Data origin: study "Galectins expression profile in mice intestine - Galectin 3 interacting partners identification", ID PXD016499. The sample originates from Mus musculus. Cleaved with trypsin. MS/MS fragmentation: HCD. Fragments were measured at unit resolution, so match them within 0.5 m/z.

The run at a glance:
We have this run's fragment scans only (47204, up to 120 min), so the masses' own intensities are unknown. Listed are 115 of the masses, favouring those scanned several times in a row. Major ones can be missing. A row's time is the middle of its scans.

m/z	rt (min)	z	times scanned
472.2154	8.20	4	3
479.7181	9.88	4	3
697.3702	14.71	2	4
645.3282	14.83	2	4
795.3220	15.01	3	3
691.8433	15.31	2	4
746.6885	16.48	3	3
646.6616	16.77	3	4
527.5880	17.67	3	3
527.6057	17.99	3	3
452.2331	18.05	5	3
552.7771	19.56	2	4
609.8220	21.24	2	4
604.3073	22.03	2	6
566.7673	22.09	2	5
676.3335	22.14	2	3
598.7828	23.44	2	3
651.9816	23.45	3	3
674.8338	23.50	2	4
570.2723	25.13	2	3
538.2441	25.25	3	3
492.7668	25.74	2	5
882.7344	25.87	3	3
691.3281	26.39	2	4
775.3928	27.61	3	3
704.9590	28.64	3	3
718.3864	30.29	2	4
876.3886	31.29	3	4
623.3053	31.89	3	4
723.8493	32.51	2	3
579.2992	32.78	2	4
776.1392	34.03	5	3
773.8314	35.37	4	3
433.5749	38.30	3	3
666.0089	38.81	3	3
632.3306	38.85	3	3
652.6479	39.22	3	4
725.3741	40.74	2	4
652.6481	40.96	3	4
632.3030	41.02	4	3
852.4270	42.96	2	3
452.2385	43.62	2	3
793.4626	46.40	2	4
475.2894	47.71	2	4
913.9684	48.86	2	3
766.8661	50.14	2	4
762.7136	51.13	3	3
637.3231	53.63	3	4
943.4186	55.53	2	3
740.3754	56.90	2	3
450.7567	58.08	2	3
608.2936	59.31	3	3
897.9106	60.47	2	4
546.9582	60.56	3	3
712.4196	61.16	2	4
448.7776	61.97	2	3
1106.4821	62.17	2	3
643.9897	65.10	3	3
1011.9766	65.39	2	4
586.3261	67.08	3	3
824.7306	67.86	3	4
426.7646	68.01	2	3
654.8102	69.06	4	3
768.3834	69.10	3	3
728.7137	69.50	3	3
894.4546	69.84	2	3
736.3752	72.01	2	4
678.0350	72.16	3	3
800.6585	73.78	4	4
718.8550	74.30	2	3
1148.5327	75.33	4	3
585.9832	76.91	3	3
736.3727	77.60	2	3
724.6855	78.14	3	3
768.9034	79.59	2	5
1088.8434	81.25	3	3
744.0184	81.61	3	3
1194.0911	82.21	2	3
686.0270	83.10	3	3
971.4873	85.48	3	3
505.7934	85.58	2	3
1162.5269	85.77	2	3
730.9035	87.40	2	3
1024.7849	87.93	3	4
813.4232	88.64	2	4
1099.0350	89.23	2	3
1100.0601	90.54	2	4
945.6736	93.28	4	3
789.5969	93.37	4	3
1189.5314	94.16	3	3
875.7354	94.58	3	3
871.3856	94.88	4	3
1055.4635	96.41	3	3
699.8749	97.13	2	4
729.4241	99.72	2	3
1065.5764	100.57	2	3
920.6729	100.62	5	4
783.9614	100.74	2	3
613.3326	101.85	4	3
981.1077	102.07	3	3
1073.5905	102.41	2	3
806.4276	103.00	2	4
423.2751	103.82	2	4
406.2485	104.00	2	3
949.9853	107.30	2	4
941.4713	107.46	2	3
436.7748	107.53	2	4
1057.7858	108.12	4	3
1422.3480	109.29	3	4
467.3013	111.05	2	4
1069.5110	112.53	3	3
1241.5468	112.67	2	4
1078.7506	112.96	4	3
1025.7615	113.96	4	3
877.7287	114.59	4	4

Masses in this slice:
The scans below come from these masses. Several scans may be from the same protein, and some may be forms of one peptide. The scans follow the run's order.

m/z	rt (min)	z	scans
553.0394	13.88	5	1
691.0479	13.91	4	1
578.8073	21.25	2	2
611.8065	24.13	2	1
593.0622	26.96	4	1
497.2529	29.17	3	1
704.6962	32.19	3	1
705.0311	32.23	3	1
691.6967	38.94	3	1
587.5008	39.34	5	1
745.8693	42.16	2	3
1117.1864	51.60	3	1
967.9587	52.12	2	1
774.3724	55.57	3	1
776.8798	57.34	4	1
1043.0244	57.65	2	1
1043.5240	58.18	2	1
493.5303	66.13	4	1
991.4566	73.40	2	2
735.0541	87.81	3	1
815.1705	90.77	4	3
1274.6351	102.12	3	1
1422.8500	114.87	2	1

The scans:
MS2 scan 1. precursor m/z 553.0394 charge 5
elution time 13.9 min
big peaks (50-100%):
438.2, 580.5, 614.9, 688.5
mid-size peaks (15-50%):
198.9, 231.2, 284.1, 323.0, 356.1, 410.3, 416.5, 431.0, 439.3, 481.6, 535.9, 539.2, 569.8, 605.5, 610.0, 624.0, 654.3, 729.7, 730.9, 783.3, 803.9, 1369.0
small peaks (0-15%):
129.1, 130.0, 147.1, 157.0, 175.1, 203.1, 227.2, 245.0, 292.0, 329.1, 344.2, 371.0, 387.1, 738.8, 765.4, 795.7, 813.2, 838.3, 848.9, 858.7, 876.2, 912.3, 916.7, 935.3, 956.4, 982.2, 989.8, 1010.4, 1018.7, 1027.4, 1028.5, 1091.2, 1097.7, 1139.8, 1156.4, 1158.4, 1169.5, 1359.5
Peptide: RGHRHQEEESETEEDEEDTPGHK (prob. 0.99)
Protein: Filaggrin-2 (FLG2, Q5D862, Homo sapiens), a common contaminant
Assignments: [(129.1, "a1 or y1-H2O"), (147.1, "y1"), (284.1, "y2"), (387.1, "b6^2"), (438.2, "y4"), (535.9, "b13^3"), (539.2, "y5"), (580.5, "b9^2"), (624.0, "b10^2"), (654.3, "y6"), (688.5, "b11^2"), (729.7, "b12-H2O^2"), (738.8, "b12^2"), (765.4, "y7-H2O"), (783.3, "y7"), (858.7, "b14-H2O^2"), (912.3, "y8"), (989.8, "b16^2"), (1010.4, "y9-NH3"), (1027.4, "y9"), (1028.5, "y9 M+1"), (1156.4, "y10")]

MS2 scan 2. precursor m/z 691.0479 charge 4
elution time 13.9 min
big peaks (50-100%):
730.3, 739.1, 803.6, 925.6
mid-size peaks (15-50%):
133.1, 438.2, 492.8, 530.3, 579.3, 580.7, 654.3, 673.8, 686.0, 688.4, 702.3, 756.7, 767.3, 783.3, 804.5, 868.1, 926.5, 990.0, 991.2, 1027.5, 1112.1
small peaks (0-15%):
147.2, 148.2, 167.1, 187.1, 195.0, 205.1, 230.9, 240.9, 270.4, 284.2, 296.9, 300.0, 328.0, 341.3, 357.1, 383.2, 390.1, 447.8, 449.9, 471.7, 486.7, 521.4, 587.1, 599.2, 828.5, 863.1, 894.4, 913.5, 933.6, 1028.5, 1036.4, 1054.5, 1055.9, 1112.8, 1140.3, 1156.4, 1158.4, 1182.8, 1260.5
Same neutral mass as scan 1, at another charge and at about the same time. The peaks in common include that scan's b16^2, y1, y2, y4, y6, y7, y9 and y10.
Peptide: RGHRHQEEESETEEDEEDTPGHK (prob. 0.99)
Protein: Filaggrin-2 (FLG2, Q5D862, Homo sapiens), a common contaminant
Assignments: [(147.2, "y1"), (270.4, "y5^2"), (284.2, "y2"), (341.3, "y3"), (438.2, "y4"), (580.7, "b9^2"), (654.3, "y6"), (688.4, "b11^2"), (730.3, "b12-H2O^2 or b12-NH3^2"), (739.1, "b12^2"), (783.3, "y7"), (803.6, "b13^2"), (868.1, "b14^2"), (894.4, "y8-H2O"), (925.6, "b15^2"), (990.0, "b16^2"), (1027.5, "y9"), (1028.5, "y9 M+1"), (1054.5, "b17^2"), (1112.1, "b18^2"), (1156.4, "y10")]

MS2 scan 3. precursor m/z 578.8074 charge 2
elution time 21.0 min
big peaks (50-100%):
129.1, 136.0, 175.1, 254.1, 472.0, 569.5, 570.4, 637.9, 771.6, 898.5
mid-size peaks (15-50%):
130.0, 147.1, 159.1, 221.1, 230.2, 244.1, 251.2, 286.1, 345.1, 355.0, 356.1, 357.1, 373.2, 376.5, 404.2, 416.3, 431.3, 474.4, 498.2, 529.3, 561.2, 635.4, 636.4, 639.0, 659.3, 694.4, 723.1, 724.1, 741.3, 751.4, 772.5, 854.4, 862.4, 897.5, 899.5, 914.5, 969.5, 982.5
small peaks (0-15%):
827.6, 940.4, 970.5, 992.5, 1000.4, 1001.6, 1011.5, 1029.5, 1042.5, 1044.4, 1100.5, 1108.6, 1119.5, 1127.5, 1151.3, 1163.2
Peptide: VSPASQGNLQR (prob. 0.35); or another sequence or form (prob. 0.65)
Protein: Protein transport protein Sec31B (Sec31b, Q3TZ89), if the peptide is right
Assignments: [(159.1, "a2"), (175.1, "y1"), (286.1, "y2-NH3"), (355.0, "b4"), (416.3, "y3"), (529.3, "y10^2"), (741.3, "b8"), (854.4, "b9"), (982.5, "b10")]

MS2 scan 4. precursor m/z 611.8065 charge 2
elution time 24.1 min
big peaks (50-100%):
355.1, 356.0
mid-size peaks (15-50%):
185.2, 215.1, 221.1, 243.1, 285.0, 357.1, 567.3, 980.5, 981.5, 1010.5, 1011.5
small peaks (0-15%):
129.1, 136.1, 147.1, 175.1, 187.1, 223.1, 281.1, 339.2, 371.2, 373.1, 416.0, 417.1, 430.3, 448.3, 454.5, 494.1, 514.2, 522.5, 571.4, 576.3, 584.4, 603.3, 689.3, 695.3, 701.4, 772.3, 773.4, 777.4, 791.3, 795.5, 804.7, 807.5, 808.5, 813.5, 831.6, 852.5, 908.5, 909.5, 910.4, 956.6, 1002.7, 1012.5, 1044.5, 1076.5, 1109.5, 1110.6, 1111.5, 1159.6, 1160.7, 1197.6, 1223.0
Peptide: IEAGYIQTGDR (prob. 0.99)
Protein: HBS1-like protein (Hbs1l, Q69ZS7)
Assignments: [(136.1, "imm(Y)"), (175.1, "y1"), (215.1, "a2"), (243.1, "b2"), (371.2, "b4"), (430.3, "y4-H2O"), (448.3, "y4"), (576.3, "y5"), (689.3, "y6"), (852.5, "y7"), (909.5, "y8"), (980.5, "y9"), (981.5, "y9 M+1"), (1109.5, "y10"), (1110.6, "y10 M+1")]

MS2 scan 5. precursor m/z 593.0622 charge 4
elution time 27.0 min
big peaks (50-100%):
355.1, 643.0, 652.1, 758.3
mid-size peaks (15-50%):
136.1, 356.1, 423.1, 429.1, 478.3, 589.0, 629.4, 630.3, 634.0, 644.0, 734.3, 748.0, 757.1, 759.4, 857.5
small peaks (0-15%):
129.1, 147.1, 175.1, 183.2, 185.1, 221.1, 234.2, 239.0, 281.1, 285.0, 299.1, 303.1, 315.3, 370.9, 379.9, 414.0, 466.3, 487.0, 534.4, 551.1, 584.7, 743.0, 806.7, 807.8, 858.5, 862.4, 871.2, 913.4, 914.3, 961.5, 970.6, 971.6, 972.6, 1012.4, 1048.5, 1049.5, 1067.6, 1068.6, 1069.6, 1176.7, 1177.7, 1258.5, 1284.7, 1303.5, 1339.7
Peptide: TRLEAYHTQTTPLVEYYRK (prob. 0.98)
Protein: Adenylate kinase 2, mitochondrial (Ak2, Q9WTP6)
Assignments: [(129.1, "y1-H2O"), (136.1, "imm(Y)"), (147.1, "y1"), (303.1, "y2"), (315.3, "y4^2"), (379.9, "y5^2"), (429.1, "y6^2 or b11-H2O^3"), (466.3, "y3"), (487.0, "b8^2"), (534.4, "y8^2"), (551.1, "b9^2"), (584.7, "y9^2"), (629.4, "y4"), (643.0, "b11-H2O^2"), (652.1, "b11^2"), (734.3, "b6"), (748.0, "b13-H2O^2"), (757.1, "b13^2"), (758.3, "y5"), (759.4, "y5 M+1"), (806.7, "b14^2"), (857.5, "y6"), (858.5, "y6 M+1"), (871.2, "b15^2"), (970.6, "y7"), (971.6, "y7 M+1"), (1049.5, "y8-H2O"), (1067.6, "y8"), (1068.6, "y8 M+1")]

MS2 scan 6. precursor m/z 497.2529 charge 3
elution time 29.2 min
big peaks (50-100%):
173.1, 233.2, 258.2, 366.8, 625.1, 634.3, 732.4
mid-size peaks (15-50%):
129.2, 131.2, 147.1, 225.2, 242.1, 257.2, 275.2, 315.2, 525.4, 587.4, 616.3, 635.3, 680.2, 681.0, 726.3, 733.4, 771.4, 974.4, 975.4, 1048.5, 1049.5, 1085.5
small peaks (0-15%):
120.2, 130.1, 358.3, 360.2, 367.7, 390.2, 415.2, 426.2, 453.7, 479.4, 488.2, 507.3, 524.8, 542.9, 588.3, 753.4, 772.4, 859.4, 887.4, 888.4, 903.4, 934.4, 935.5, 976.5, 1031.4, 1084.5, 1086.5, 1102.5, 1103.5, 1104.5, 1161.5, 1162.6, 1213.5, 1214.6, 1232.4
Peptide: IQSINYHPFDQK (prob. 0.90)
Protein: Olfactomedin-4 (Olfm4, Q3UZZ4)
Assignments: [(129.2, "y1-H2O"), (147.1, "y1"), (225.2, "b2-NH3"), (242.1, "b2"), (257.2, "y2-H2O"), (258.2, "y6^3 or y2-NH3"), (275.2, "y2"), (360.2, "b6^2"), (390.2, "y3"), (524.8, "y8^2"), (625.1, "y10^2"), (634.3, "y5"), (635.3, "y5 M+1"), (753.4, "y6-H2O"), (771.4, "y6"), (772.4, "y6 M+1"), (934.4, "y7"), (1031.4, "y8-NH3"), (1048.5, "y8"), (1049.5, "y8 M+1"), (1161.5, "y9"), (1162.6, "y9 M+1")]

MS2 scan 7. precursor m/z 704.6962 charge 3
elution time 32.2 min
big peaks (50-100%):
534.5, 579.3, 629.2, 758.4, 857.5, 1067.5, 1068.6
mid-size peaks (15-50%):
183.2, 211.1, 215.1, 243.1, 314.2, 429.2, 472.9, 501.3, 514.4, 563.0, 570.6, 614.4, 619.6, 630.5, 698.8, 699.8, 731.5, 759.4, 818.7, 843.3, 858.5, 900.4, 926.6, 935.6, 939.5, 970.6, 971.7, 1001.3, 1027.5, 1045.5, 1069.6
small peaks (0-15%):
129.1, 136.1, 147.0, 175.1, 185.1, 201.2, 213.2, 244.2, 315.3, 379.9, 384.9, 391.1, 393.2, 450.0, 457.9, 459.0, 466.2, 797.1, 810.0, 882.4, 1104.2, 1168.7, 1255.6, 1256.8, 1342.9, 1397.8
Compared with scan 5, this peptide measures about 257.15 Da lighter. Shared peaks include scan 5's y3, y4, y5, y5^2, y6, y7, y8 and y8^2.
Peptide: LEAYHTQTTPLVEYYRK (prob. 0.99)
Protein: Adenylate kinase 2, mitochondrial (Ak2, Q9WTP6)
Assignments: [(129.1, "y1-H2O"), (136.1, "imm(Y)"), (147.0, "y1"), (215.1, "a2"), (243.1, "b2"), (314.2, "b3"), (379.9, "y5^2"), (429.2, "y6^2"), (466.2, "y3"), (472.9, "b8^2"), (514.4, "b9-H2O^2"), (534.5, "y8^2"), (563.0, "b10-H2O^2"), (614.4, "b5"), (629.2, "y4"), (698.8, "p-H2O^3"), (758.4, "y5"), (759.4, "y5 M+1"), (818.7, "y13^2"), (843.3, "b7"), (857.5, "y6"), (858.5, "y6 M+1"), (900.4, "y14^2"), (935.6, "y15^2"), (970.6, "y7"), (971.7, "y7 M+1"), (1027.5, "b9-H2O"), (1045.5, "b9"), (1067.5, "y8"), (1068.6, "y8 M+1"), (1168.7, "y9"), (1255.6, "b11"), (1397.8, "y11")]

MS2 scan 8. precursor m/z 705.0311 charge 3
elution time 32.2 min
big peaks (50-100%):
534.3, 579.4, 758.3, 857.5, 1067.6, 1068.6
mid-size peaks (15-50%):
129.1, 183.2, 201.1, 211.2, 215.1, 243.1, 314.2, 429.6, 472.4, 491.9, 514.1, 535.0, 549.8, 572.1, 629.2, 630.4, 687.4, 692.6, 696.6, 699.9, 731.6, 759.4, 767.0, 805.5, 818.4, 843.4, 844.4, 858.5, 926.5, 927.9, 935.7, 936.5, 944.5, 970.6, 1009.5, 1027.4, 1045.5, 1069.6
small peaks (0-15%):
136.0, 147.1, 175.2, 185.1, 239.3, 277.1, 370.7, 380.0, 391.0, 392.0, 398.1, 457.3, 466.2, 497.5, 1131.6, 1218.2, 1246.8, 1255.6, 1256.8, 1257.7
Peptide: LEAYHTQTTPLVEYYRK as its M+1 isotope (prob. 0.99)
Protein: Adenylate kinase 2, mitochondrial (Ak2, Q9WTP6)
Assignments: [(129.1, "y1-H2O"), (136.0, "imm(Y)"), (147.1, "y1"), (215.1, "a2"), (239.3, "b4^2"), (243.1, "b2"), (314.2, "b3"), (370.7, "y5-H2O^2"), (380.0, "y5^2"), (466.2, "y3"), (534.3, "y8^2"), (572.1, "b10^2"), (629.2, "y4"), (758.3, "y5"), (759.4, "y5 M+1"), (818.4, "y13^2"), (843.4, "b7"), (857.5, "y6"), (858.5, "y6 M+1"), (926.5, "y15-H2O^2 or b8-H2O"), (935.7, "y15^2"), (944.5, "b8"), (970.6, "y7"), (1045.5, "b9"), (1067.6, "y8"), (1068.6, "y8 M+1"), (1255.6, "b11")]

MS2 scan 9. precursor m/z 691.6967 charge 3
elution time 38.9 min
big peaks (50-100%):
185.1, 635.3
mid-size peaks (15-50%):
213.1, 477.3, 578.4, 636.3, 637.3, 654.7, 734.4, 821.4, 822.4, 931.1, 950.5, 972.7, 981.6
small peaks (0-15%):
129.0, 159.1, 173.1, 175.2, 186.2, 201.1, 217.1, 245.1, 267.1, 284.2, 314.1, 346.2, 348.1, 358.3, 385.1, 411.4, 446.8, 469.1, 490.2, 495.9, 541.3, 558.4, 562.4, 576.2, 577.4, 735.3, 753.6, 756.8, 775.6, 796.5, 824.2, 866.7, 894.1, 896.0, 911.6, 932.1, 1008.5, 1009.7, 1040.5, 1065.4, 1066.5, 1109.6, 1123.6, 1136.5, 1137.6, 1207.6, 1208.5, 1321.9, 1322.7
Peptide: IVANGKGILAADESVGTMGNR (prob. 0.99)
Protein: Fructose-bisphosphate aldolase B (Aldob, Q91Y97)
Assignments: [(175.2, "y1"), (185.1, "a2"), (213.1, "b2"), (284.2, "b3"), (346.2, "y3"), (411.4, "y8^2"), (477.3, "y4"), (495.9, "b11-H2O^2"), (562.4, "b12^2"), (578.4, "y5"), (635.3, "y6"), (636.3, "y6 M+1"), (734.4, "y7"), (735.3, "y7 M+1"), (753.6, "b8"), (821.4, "y8"), (822.4, "y8 M+1"), (866.7, "b9"), (931.1, "y19^2"), (950.5, "y9"), (1008.5, "b11"), (1065.4, "y10"), (1066.5, "y10 M+1"), (1123.6, "b12"), (1136.5, "y11"), (1137.6, "y11 M+1"), (1207.6, "y12"), (1321.9, "b14-H2O"), (1322.7, "b14-NH3")]

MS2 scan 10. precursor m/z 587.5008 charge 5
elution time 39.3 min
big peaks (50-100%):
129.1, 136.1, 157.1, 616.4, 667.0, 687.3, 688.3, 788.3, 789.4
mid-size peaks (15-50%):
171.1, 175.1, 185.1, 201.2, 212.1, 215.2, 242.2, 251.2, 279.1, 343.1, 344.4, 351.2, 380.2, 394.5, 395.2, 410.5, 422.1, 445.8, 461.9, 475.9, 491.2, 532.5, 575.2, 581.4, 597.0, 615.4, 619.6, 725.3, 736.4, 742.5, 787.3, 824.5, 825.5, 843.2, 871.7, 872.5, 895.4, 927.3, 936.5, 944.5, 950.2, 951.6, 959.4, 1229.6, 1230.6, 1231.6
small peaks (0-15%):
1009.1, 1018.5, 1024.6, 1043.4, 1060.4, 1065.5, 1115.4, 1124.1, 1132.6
Peptide: ALNDHHVYLEGTLLKPNMVTAGHACTK (prob. 0.90)
Protein: Fructose-bisphosphate aldolase B (Aldob, Q91Y97)
Assignments: [(129.1, "y1-H2O"), (136.1, "imm(Y)"), (157.1, "a2"), (185.1, "b2"), (351.2, "y3"), (394.5, "b7^2"), (422.1, "y4"), (475.9, "b8^2"), (491.2, "y14^3"), (532.5, "b9^2"), (581.4, "y17^3"), (597.0, "b10^2"), (615.4, "y12^2"), (616.4, "y6"), (687.3, "y7"), (688.3, "b6"), (736.4, "y14^2"), (787.3, "b7"), (788.3, "y8"), (789.4, "y8 M+1"), (843.2, "y16^2"), (871.7, "y17^2"), (936.5, "y18^2"), (1018.5, "y10"), (1132.6, "y11"), (1229.6, "y12"), (1230.6, "y12 M+1")]

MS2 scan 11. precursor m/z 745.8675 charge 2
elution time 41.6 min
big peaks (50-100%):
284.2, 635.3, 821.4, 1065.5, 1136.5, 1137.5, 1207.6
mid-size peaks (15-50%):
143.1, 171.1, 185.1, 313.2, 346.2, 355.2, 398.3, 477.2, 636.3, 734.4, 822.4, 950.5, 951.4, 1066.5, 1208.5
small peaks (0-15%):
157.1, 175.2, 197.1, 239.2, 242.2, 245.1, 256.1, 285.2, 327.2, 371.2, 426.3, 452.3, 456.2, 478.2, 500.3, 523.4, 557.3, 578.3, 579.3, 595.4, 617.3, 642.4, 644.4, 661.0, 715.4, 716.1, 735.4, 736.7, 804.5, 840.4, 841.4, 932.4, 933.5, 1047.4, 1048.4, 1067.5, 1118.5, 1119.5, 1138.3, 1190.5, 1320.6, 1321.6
Relative to scan 9, the neutral mass is about 582.35 Da lighter. Recurring here: scan 9's y5, y6, y7, y8, y9, y10, y11 and y12. Shifted by that mass: that scan's b8 to 171.1 (b2 here), b9 to 284.2 (b3 here), b11 to 426.3 (b5 here).
Peptide: GILAADESVGTMGNR (prob. 0.99)
Protein: Fructose-bisphosphate aldolase B (Aldob, Q91Y97)
Assignments: [(143.1, "a2"), (157.1, "y1-H2O"), (171.1, "b2"), (175.2, "y1"), (256.1, "a3"), (284.2, "b3"), (327.2, "a4"), (346.2, "y3"), (355.2, "b4"), (398.3, "a5"), (426.3, "b5"), (477.2, "y4"), (478.2, "y4 M+1"), (523.4, "b6-H2O"), (578.3, "y5"), (579.3, "y5 M+1"), (617.3, "y6-H2O"), (635.3, "y6"), (636.3, "y6 M+1"), (642.4, "a7"), (661.0, "y13^2"), (734.4, "y7"), (735.4, "y7 M+1"), (736.7, "p-H2O^2"), (804.5, "y8-NH3"), (821.4, "y8"), (822.4, "y8 M+1"), (932.4, "y9-H2O"), (950.5, "y9"), (951.4, "y9 M+1"), (1047.4, "y10-H2O"), (1065.5, "y10"), (1066.5, "y10 M+1"), (1118.5, "y11-H2O"), (1136.5, "y11"), (1137.5, "y11 M+1"), (1190.5, "y12-NH3"), (1207.6, "y12"), (1208.5, "y12 M+1"), (1320.6, "y13"), (1321.6, "y13 M+1")]

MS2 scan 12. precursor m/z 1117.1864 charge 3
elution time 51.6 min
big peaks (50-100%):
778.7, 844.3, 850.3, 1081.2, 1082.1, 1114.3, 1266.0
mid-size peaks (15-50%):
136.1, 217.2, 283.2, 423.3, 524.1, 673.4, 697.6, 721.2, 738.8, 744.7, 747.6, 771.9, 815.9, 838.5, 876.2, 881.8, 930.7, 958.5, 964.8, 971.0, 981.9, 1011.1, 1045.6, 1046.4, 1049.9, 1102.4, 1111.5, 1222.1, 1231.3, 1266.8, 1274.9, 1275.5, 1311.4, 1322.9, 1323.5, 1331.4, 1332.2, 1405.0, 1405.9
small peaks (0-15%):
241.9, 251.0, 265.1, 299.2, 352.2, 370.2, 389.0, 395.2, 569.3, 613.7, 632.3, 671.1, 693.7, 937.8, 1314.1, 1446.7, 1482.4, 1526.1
Peptide: RAMANCQAAQGQYVHTGSSGAAATQSLFTASYT (prob. 0.90)
Protein: Fructose-bisphosphate aldolase B (Aldob, Q91Y97)
Assignments: [(136.1, "imm(Y)"), (283.2, "y2"), (370.2, "y3"), (524.1, "y5-H2O"), (697.6, "b21^3 or b13^2"), (721.2, "b22^3"), (744.7, "b23^3"), (778.7, "b24^3"), (850.3, "b26^3"), (937.8, "b18^2"), (981.9, "b19^2"), (1045.6, "b21^2"), (1081.2, "b22^2"), (1102.4, "b11"), (1222.1, "b25-H2O^2"), (1231.3, "b25^2"), (1274.9, "b26^2"), (1331.4, "y13 or b27^2"), (1405.0, "b28^2")]

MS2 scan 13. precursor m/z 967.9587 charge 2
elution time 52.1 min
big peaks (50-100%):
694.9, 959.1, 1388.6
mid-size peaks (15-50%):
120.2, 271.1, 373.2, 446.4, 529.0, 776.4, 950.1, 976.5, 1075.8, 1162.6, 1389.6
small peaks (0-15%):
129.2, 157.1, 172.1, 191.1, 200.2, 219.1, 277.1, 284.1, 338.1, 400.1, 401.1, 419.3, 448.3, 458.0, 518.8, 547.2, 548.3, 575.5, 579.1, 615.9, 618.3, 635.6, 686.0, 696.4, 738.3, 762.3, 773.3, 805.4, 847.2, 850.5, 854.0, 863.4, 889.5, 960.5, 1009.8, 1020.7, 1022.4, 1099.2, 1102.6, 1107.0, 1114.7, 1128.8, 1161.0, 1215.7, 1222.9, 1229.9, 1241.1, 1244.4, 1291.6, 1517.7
Peptide: QAAFEPEGESLGTGLSADR (prob. 0.99)
Protein: Engulfment and cell motility protein 3 (Elmo3, Q8BYZ7)
Assignments: [(120.2, "imm(F)"), (157.1, "y1-H2O"), (172.1, "a2"), (200.2, "b2"), (271.1, "b3"), (400.1, "b4-H2O"), (401.1, "b4-NH3"), (448.3, "y4"), (547.2, "b5"), (618.3, "y6"), (686.0, "y14-H2O^2"), (694.9, "y14^2"), (773.3, "b7"), (776.4, "y8"), (889.5, "y9"), (959.1, "p-H2O^2"), (976.5, "y10"), (1162.6, "y12"), (1291.6, "y13"), (1388.6, "y14"), (1389.6, "y14 M+1"), (1517.7, "y15")]

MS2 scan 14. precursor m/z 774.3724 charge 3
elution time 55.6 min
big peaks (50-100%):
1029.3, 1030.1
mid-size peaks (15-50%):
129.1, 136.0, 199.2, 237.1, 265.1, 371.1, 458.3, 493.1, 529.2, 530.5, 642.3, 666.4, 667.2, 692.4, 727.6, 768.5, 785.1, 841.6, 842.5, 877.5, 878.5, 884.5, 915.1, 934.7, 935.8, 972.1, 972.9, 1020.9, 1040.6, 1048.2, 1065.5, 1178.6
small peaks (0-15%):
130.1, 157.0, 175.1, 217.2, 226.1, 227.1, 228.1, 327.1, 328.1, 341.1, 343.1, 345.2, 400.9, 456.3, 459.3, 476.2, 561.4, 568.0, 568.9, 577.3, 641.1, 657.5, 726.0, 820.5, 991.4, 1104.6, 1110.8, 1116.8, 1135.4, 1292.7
Peptide: TM[+31.9898]NNFLDREQYGQYALAVR (prob. 0.90)
Protein: Desmoglein-1 (DSG1, Q02413, Homo sapiens), a common contaminant
Assignments: [(136.0, "imm(Y)"), (175.1, "y1"), (237.1, "a2"), (265.1, "b2"), (327.1, "y3-H2O"), (345.2, "y3"), (458.3, "y4"), (476.2, "b4-NH3"), (493.1, "b4"), (529.2, "y5"), (561.4, "y14^3"), (577.3, "b9^2"), (692.4, "y6"), (727.6, "y12^2"), (768.5, "p-H2O^3"), (785.1, "y13^2"), (820.5, "y7"), (841.6, "y14^2"), (877.5, "y8"), (915.1, "y15^2"), (972.1, "y16^2"), (1029.3, "y17^2"), (1040.6, "y9"), (1110.8, "y18^2"), (1135.4, "b9-H2O")]

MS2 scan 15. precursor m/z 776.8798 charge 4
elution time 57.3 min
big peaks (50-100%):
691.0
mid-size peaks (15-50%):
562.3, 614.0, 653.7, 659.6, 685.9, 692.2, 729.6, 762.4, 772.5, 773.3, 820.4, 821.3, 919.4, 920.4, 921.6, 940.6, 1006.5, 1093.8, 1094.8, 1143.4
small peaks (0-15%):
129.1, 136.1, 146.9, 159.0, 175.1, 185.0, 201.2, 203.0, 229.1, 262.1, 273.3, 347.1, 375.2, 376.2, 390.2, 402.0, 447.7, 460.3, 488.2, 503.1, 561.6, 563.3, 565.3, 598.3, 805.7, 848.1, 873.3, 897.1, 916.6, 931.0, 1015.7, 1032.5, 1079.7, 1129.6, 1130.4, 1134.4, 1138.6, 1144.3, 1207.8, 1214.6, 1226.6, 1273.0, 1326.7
Peptide: DDKEYQEYLKRPPESPPIVEEWNSR (prob. 0.99)
Protein: RNA guanine-N7 methyltransferase activating subunit (Ramac, Q9CQY2)
Assignments: [(136.1, "imm(Y)"), (159.0, "imm(W)"), (175.1, "y1"), (203.0, "a2"), (262.1, "y2"), (376.2, "y3"), (390.2, "b6^2"), (488.2, "b4"), (562.3, "y4"), (563.3, "y4 M+1"), (565.3, "y9^2"), (614.0, "y10^2"), (659.6, "b16^3"), (729.6, "b18^3"), (772.5, "p-H2O^4"), (805.7, "b20^3"), (820.4, "y6"), (873.3, "y21^3"), (897.1, "y15^2"), (919.4, "y7"), (920.4, "y7 M+1"), (931.0, "b15-H2O^2"), (1032.5, "y8"), (1093.8, "b18^2"), (1129.6, "y9"), (1130.4, "y9 M+1"), (1143.4, "b19^2"), (1207.8, "b20^2"), (1226.6, "y10")]

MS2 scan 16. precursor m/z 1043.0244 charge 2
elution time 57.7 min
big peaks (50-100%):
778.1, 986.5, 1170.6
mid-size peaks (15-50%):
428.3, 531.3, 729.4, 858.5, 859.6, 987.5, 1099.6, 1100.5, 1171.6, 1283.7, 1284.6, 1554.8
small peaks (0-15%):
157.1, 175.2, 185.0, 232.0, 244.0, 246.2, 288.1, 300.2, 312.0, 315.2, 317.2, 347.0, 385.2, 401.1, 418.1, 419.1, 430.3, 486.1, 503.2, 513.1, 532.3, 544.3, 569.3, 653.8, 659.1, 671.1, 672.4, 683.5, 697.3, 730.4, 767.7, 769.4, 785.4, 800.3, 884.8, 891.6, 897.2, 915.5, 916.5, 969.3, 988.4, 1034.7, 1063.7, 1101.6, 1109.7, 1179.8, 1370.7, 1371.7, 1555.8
Peptide: IADQCPSSLAIQENANALAR (prob. 0.90)
Protein: Fructose-bisphosphate aldolase B (Aldob, Q91Y97)
Assignments: [(157.1, "a2 or y1-H2O"), (175.2, "y1"), (185.0, "b2"), (246.2, "y2"), (300.2, "b3"), (428.3, "b4"), (430.3, "y4"), (503.2, "a5"), (531.3, "b5"), (532.3, "b5 M+1"), (544.3, "y5"), (697.3, "b7-H2O"), (729.4, "y7"), (730.4, "y7 M+1"), (778.1, "y15^2"), (785.4, "b8-NH3"), (858.5, "y8"), (859.6, "y8 M+1"), (915.5, "b9"), (916.5, "b9 M+1"), (986.5, "y9 or b10"), (1099.6, "y10"), (1100.5, "y10 M+1"), (1170.6, "y11"), (1171.6, "y11 M+1"), (1283.7, "y12"), (1284.6, "y12 M+1"), (1370.7, "y13"), (1371.7, "y13 M+1"), (1554.8, "y15"), (1555.8, "y15 M+1")]

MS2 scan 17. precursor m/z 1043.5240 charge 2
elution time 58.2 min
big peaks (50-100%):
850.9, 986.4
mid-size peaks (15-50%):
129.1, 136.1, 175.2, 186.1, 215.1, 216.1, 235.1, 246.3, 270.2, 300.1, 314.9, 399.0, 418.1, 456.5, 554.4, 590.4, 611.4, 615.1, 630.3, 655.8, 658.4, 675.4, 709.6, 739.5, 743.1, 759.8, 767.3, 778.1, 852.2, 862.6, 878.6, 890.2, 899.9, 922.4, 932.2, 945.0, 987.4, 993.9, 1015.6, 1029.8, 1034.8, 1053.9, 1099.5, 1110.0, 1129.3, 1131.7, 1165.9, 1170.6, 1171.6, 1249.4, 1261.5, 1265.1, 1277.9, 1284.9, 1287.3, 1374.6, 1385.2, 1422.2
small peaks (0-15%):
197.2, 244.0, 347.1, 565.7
Peptide: IADQCPSSLAIQENANALAR as its M+1 isotope (prob. 0.60); or another sequence or form (prob. 0.40)
Protein: Fructose-bisphosphate aldolase B (Aldob, Q91Y97), if the peptide is right
Assignments: [(175.2, "y1"), (300.1, "b3"), (615.1, "y6"), (778.1, "y15^2"), (986.4, "y9 or b10"), (1034.8, "p-NH3^2"), (1099.5, "y10"), (1170.6, "y11")]

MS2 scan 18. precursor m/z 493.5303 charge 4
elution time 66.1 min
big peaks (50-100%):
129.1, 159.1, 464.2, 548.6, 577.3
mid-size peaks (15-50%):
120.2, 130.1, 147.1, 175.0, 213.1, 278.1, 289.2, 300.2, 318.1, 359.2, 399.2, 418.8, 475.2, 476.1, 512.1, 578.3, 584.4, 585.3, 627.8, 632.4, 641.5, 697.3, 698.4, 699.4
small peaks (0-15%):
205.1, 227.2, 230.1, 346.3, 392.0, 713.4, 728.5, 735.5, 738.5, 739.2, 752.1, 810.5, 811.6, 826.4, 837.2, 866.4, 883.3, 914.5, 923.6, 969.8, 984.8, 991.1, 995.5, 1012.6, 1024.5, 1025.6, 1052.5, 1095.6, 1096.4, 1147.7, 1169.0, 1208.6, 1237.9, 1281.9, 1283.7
Peptide: TKEILLKGPDWILGEMK (prob. 0.99)
Protein: NADH dehydrogenase [ubiquinone] flavoprotein 1, mitochondrial (Ndufv1, Q91YT0)
Assignments: [(129.1, "y1-H2O"), (147.1, "y1"), (159.1, "imm(W)"), (213.1, "b2-NH3"), (230.1, "b2"), (278.1, "y2"), (289.2, "y5^2"), (359.2, "b3"), (464.2, "y4"), (548.6, "b10^2"), (577.3, "y5"), (578.3, "y5 M+1"), (585.3, "b5"), (632.4, "b11-H2O^2"), (641.5, "b11^2"), (698.4, "b6"), (699.4, "b6 M+1"), (826.4, "b7"), (1095.6, "b10")]

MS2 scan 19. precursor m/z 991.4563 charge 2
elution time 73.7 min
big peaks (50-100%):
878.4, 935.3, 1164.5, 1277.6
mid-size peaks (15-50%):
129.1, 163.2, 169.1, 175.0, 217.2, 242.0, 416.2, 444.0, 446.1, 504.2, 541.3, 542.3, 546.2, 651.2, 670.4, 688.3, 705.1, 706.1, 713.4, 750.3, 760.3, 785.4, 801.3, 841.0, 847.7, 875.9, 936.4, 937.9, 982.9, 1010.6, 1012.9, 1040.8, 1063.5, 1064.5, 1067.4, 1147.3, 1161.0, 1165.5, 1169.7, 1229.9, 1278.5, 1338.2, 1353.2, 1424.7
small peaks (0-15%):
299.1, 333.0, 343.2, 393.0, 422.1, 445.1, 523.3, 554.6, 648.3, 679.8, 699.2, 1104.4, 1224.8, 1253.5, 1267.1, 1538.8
Peptide: unknown

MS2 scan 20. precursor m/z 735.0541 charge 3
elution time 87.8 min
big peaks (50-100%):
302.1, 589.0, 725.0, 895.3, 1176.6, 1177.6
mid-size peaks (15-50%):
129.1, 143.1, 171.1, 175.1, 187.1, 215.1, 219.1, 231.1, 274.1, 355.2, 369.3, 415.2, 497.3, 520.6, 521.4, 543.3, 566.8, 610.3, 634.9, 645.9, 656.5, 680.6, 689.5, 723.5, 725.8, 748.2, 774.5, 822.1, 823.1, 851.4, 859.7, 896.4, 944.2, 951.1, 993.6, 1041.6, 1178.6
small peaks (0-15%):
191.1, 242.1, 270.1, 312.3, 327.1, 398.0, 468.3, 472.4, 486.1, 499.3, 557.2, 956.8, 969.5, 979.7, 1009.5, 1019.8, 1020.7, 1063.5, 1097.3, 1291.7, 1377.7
Peptide: DDALAGLVASNPDLQLLQGHR (prob. 0.99)
Protein: Triokinase/FMN cyclase (Tkfc, Q8VC30)
Assignments: [(175.1, "y1"), (231.1, "b2"), (274.1, "a3"), (302.1, "b3"), (312.3, "y2"), (369.3, "y3"), (415.2, "b4"), (468.3, "b5-H2O"), (486.1, "b5"), (497.3, "y4"), (543.3, "b6"), (589.0, "y10^2"), (610.3, "y5"), (634.9, "y18^3"), (645.9, "y11^2"), (689.5, "y12^2"), (723.5, "y6"), (725.0, "y13^2"), (774.5, "y14^2"), (822.1, "y15-H2O^2"), (851.4, "y7"), (859.7, "y16^2"), (895.3, "y17^2"), (1009.5, "b11-H2O"), (1176.6, "y10"), (1177.6, "y10 M+1"), (1377.7, "y12")]

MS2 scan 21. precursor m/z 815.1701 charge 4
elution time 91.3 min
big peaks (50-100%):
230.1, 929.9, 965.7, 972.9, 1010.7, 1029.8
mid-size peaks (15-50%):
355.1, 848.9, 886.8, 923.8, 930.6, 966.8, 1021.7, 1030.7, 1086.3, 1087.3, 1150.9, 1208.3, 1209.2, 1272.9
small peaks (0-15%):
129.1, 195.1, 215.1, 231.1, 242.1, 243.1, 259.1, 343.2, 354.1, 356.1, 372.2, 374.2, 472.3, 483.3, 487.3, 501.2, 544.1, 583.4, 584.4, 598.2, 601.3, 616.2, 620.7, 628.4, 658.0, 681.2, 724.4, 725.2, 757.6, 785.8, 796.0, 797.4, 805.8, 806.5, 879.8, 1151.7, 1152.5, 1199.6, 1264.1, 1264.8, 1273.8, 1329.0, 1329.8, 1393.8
Peptide: TQLEELEDELQATEDAKLRLEVNMQALK (prob. 0.80); or TQLEELEDELQATEDAKLRLEVNLQAMK (prob. 0.20)
The fragments do not clearly separate these candidates.
Protein: a variant or close relative of Myosin-11 (Myh11, O08638), if the peptide is right
Assignments, assuming the first: [(129.1, "y1-H2O"), (230.1, "b2"), (242.1, "y2-H2O"), (243.1, "y2-NH3"), (343.2, "b3"), (472.3, "b4"), (601.3, "b5"), (658.0, "y11^2"), (757.6, "y13^2"), (805.8, "y21^3 or y14-H2O^2"), (848.9, "y22^3"), (879.8, "y15^2"), (886.8, "y23^3"), (929.9, "y16^2 or y24^3"), (965.7, "y17^2"), (972.9, "b17^2 or y25^3"), (1010.7, "y26^3"), (1029.8, "y18^2"), (1086.3, "y19^2"), (1150.9, "y20^2"), (1208.3, "y21^2"), (1272.9, "y22^2"), (1393.8, "y24^2")]

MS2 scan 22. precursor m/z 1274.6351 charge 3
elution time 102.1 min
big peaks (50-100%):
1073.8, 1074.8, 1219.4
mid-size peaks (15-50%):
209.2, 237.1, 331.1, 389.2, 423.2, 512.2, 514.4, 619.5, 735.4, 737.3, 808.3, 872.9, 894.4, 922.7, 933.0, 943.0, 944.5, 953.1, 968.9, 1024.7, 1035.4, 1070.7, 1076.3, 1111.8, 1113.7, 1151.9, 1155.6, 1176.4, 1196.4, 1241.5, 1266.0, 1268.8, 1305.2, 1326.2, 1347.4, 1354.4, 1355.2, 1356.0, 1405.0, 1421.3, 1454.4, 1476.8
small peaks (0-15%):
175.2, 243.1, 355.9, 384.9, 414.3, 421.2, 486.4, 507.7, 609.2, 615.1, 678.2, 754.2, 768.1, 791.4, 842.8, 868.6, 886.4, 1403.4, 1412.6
Peptide: VGNIEIKDLMVGDEASELRSMLEVNYPMEN[+0.9840]GIVR (prob. 0.15); or VGNIEIKDLMVGDEASELRSMLEVNYPMENGIVR as its M+1 isotope (prob. 0.10); or VGNIEIKDLMVGDEASELRSMLEVN[+0.9840]YPMENGIVR (prob. 0.05); or another sequence or form (prob. 0.70)
Protein: Actin-related protein 2 (Actr2, P61161), if the peptide is right
Assignments, assuming the first: [(175.2, "y1"), (243.1, "a3"), (768.1, "y13^2"), (1035.4, "b19^2"), (1076.3, "y18^2"), (1113.7, "b10"), (1155.6, "y20^2"), (1219.4, "y21^2"), (1266.0, "b23^2"), (1268.8, "p-H2O^3"), (1355.2, "y24^2")]

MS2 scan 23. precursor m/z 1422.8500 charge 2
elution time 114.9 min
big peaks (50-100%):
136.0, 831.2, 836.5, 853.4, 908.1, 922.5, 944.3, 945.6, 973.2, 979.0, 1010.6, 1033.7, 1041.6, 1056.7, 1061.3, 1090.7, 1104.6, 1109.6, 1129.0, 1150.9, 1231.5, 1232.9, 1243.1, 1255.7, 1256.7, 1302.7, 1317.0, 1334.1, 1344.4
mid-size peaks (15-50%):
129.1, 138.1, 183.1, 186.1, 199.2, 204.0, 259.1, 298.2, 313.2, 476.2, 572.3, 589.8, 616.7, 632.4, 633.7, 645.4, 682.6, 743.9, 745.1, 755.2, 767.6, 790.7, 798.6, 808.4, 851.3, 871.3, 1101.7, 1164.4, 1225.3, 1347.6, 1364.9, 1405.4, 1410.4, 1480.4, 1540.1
Peptide: no confident match

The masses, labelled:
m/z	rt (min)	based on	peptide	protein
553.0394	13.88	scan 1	RGHRHQEEESETEEDEEDTPGHK	FLG2 of Homo sapiens, a contaminant
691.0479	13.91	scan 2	RGHRHQEEESETEEDEEDTPGHK	FLG2 of Homo sapiens, a contaminant
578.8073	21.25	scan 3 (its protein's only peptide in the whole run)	VSPASQGNLQR (only a guess)	Sec31b, if the peptide is right (rests on one peptide)
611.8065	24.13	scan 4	IEAGYIQTGDR	Hbs1l
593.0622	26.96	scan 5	TRLEAYHTQTTPLVEYYRK	Ak2
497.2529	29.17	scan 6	IQSINYHPFDQK	Olfm4
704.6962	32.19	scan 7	LEAYHTQTTPLVEYYRK	Ak2
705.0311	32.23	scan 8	LEAYHTQTTPLVEYYRK as its M+1 isotope	Ak2
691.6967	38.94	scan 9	IVANGKGILAADESVGTMGNR	Aldob
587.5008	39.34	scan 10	ALNDHHVYLEGTLLKPNMVTAGHACTK	Aldob
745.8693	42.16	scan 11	GILAADESVGTMGNR	Aldob
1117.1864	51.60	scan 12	RAMANCQAAQGQYVHTGSSGAAATQSLFTASYT	Aldob
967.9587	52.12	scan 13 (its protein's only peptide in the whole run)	QAAFEPEGESLGTGLSADR	Elmo3 (rests on one peptide)
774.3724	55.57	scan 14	TM[+31.9898]NNFLDREQYGQYALAVR	DSG1 of Homo sapiens, a contaminant
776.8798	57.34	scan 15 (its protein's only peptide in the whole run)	DDKEYQEYLKRPPESPPIVEEWNSR	Ramac (rests on one peptide)
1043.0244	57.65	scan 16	IADQCPSSLAIQENANALAR	Aldob
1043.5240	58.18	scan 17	IADQCPSSLAIQENANALAR as its M+1 isotope (uncertain)	Aldob, if the peptide is right
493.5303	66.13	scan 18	TKEILLKGPDWILGEMK	Ndufv1
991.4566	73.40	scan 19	no label	-
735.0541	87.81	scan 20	DDALAGLVASNPDLQLLQGHR	Tkfc
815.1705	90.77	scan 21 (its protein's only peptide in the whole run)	TQLEELEDELQATEDAKLRLEVNMQALK (uncertain)	a variant or close relative of Myh11, if the peptide is right (rests on one peptide)
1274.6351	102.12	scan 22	VGNIEIKDLMVGDEASELRSMLEVNYPMEN[+0.9840]GIVR (only a guess)	Actr2, if the peptide is right
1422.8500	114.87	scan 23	no label	-

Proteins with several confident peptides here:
- Scans 5, 7 and 8: 2 peptides of Adenylate kinase 2, mitochondrial (Ak2, Q9WTP6). These scans cover residues 185-203 of its 239 residues.
- Scans 9, 10, 11, 12 and 16: 5 peptides of Fructose-bisphosphate aldolase B (Aldob, Q91Y97). These scans cover residues 23-43, 154-173, 216-242 and 331-363 of its 364 residues. Scan 17 may belong here too.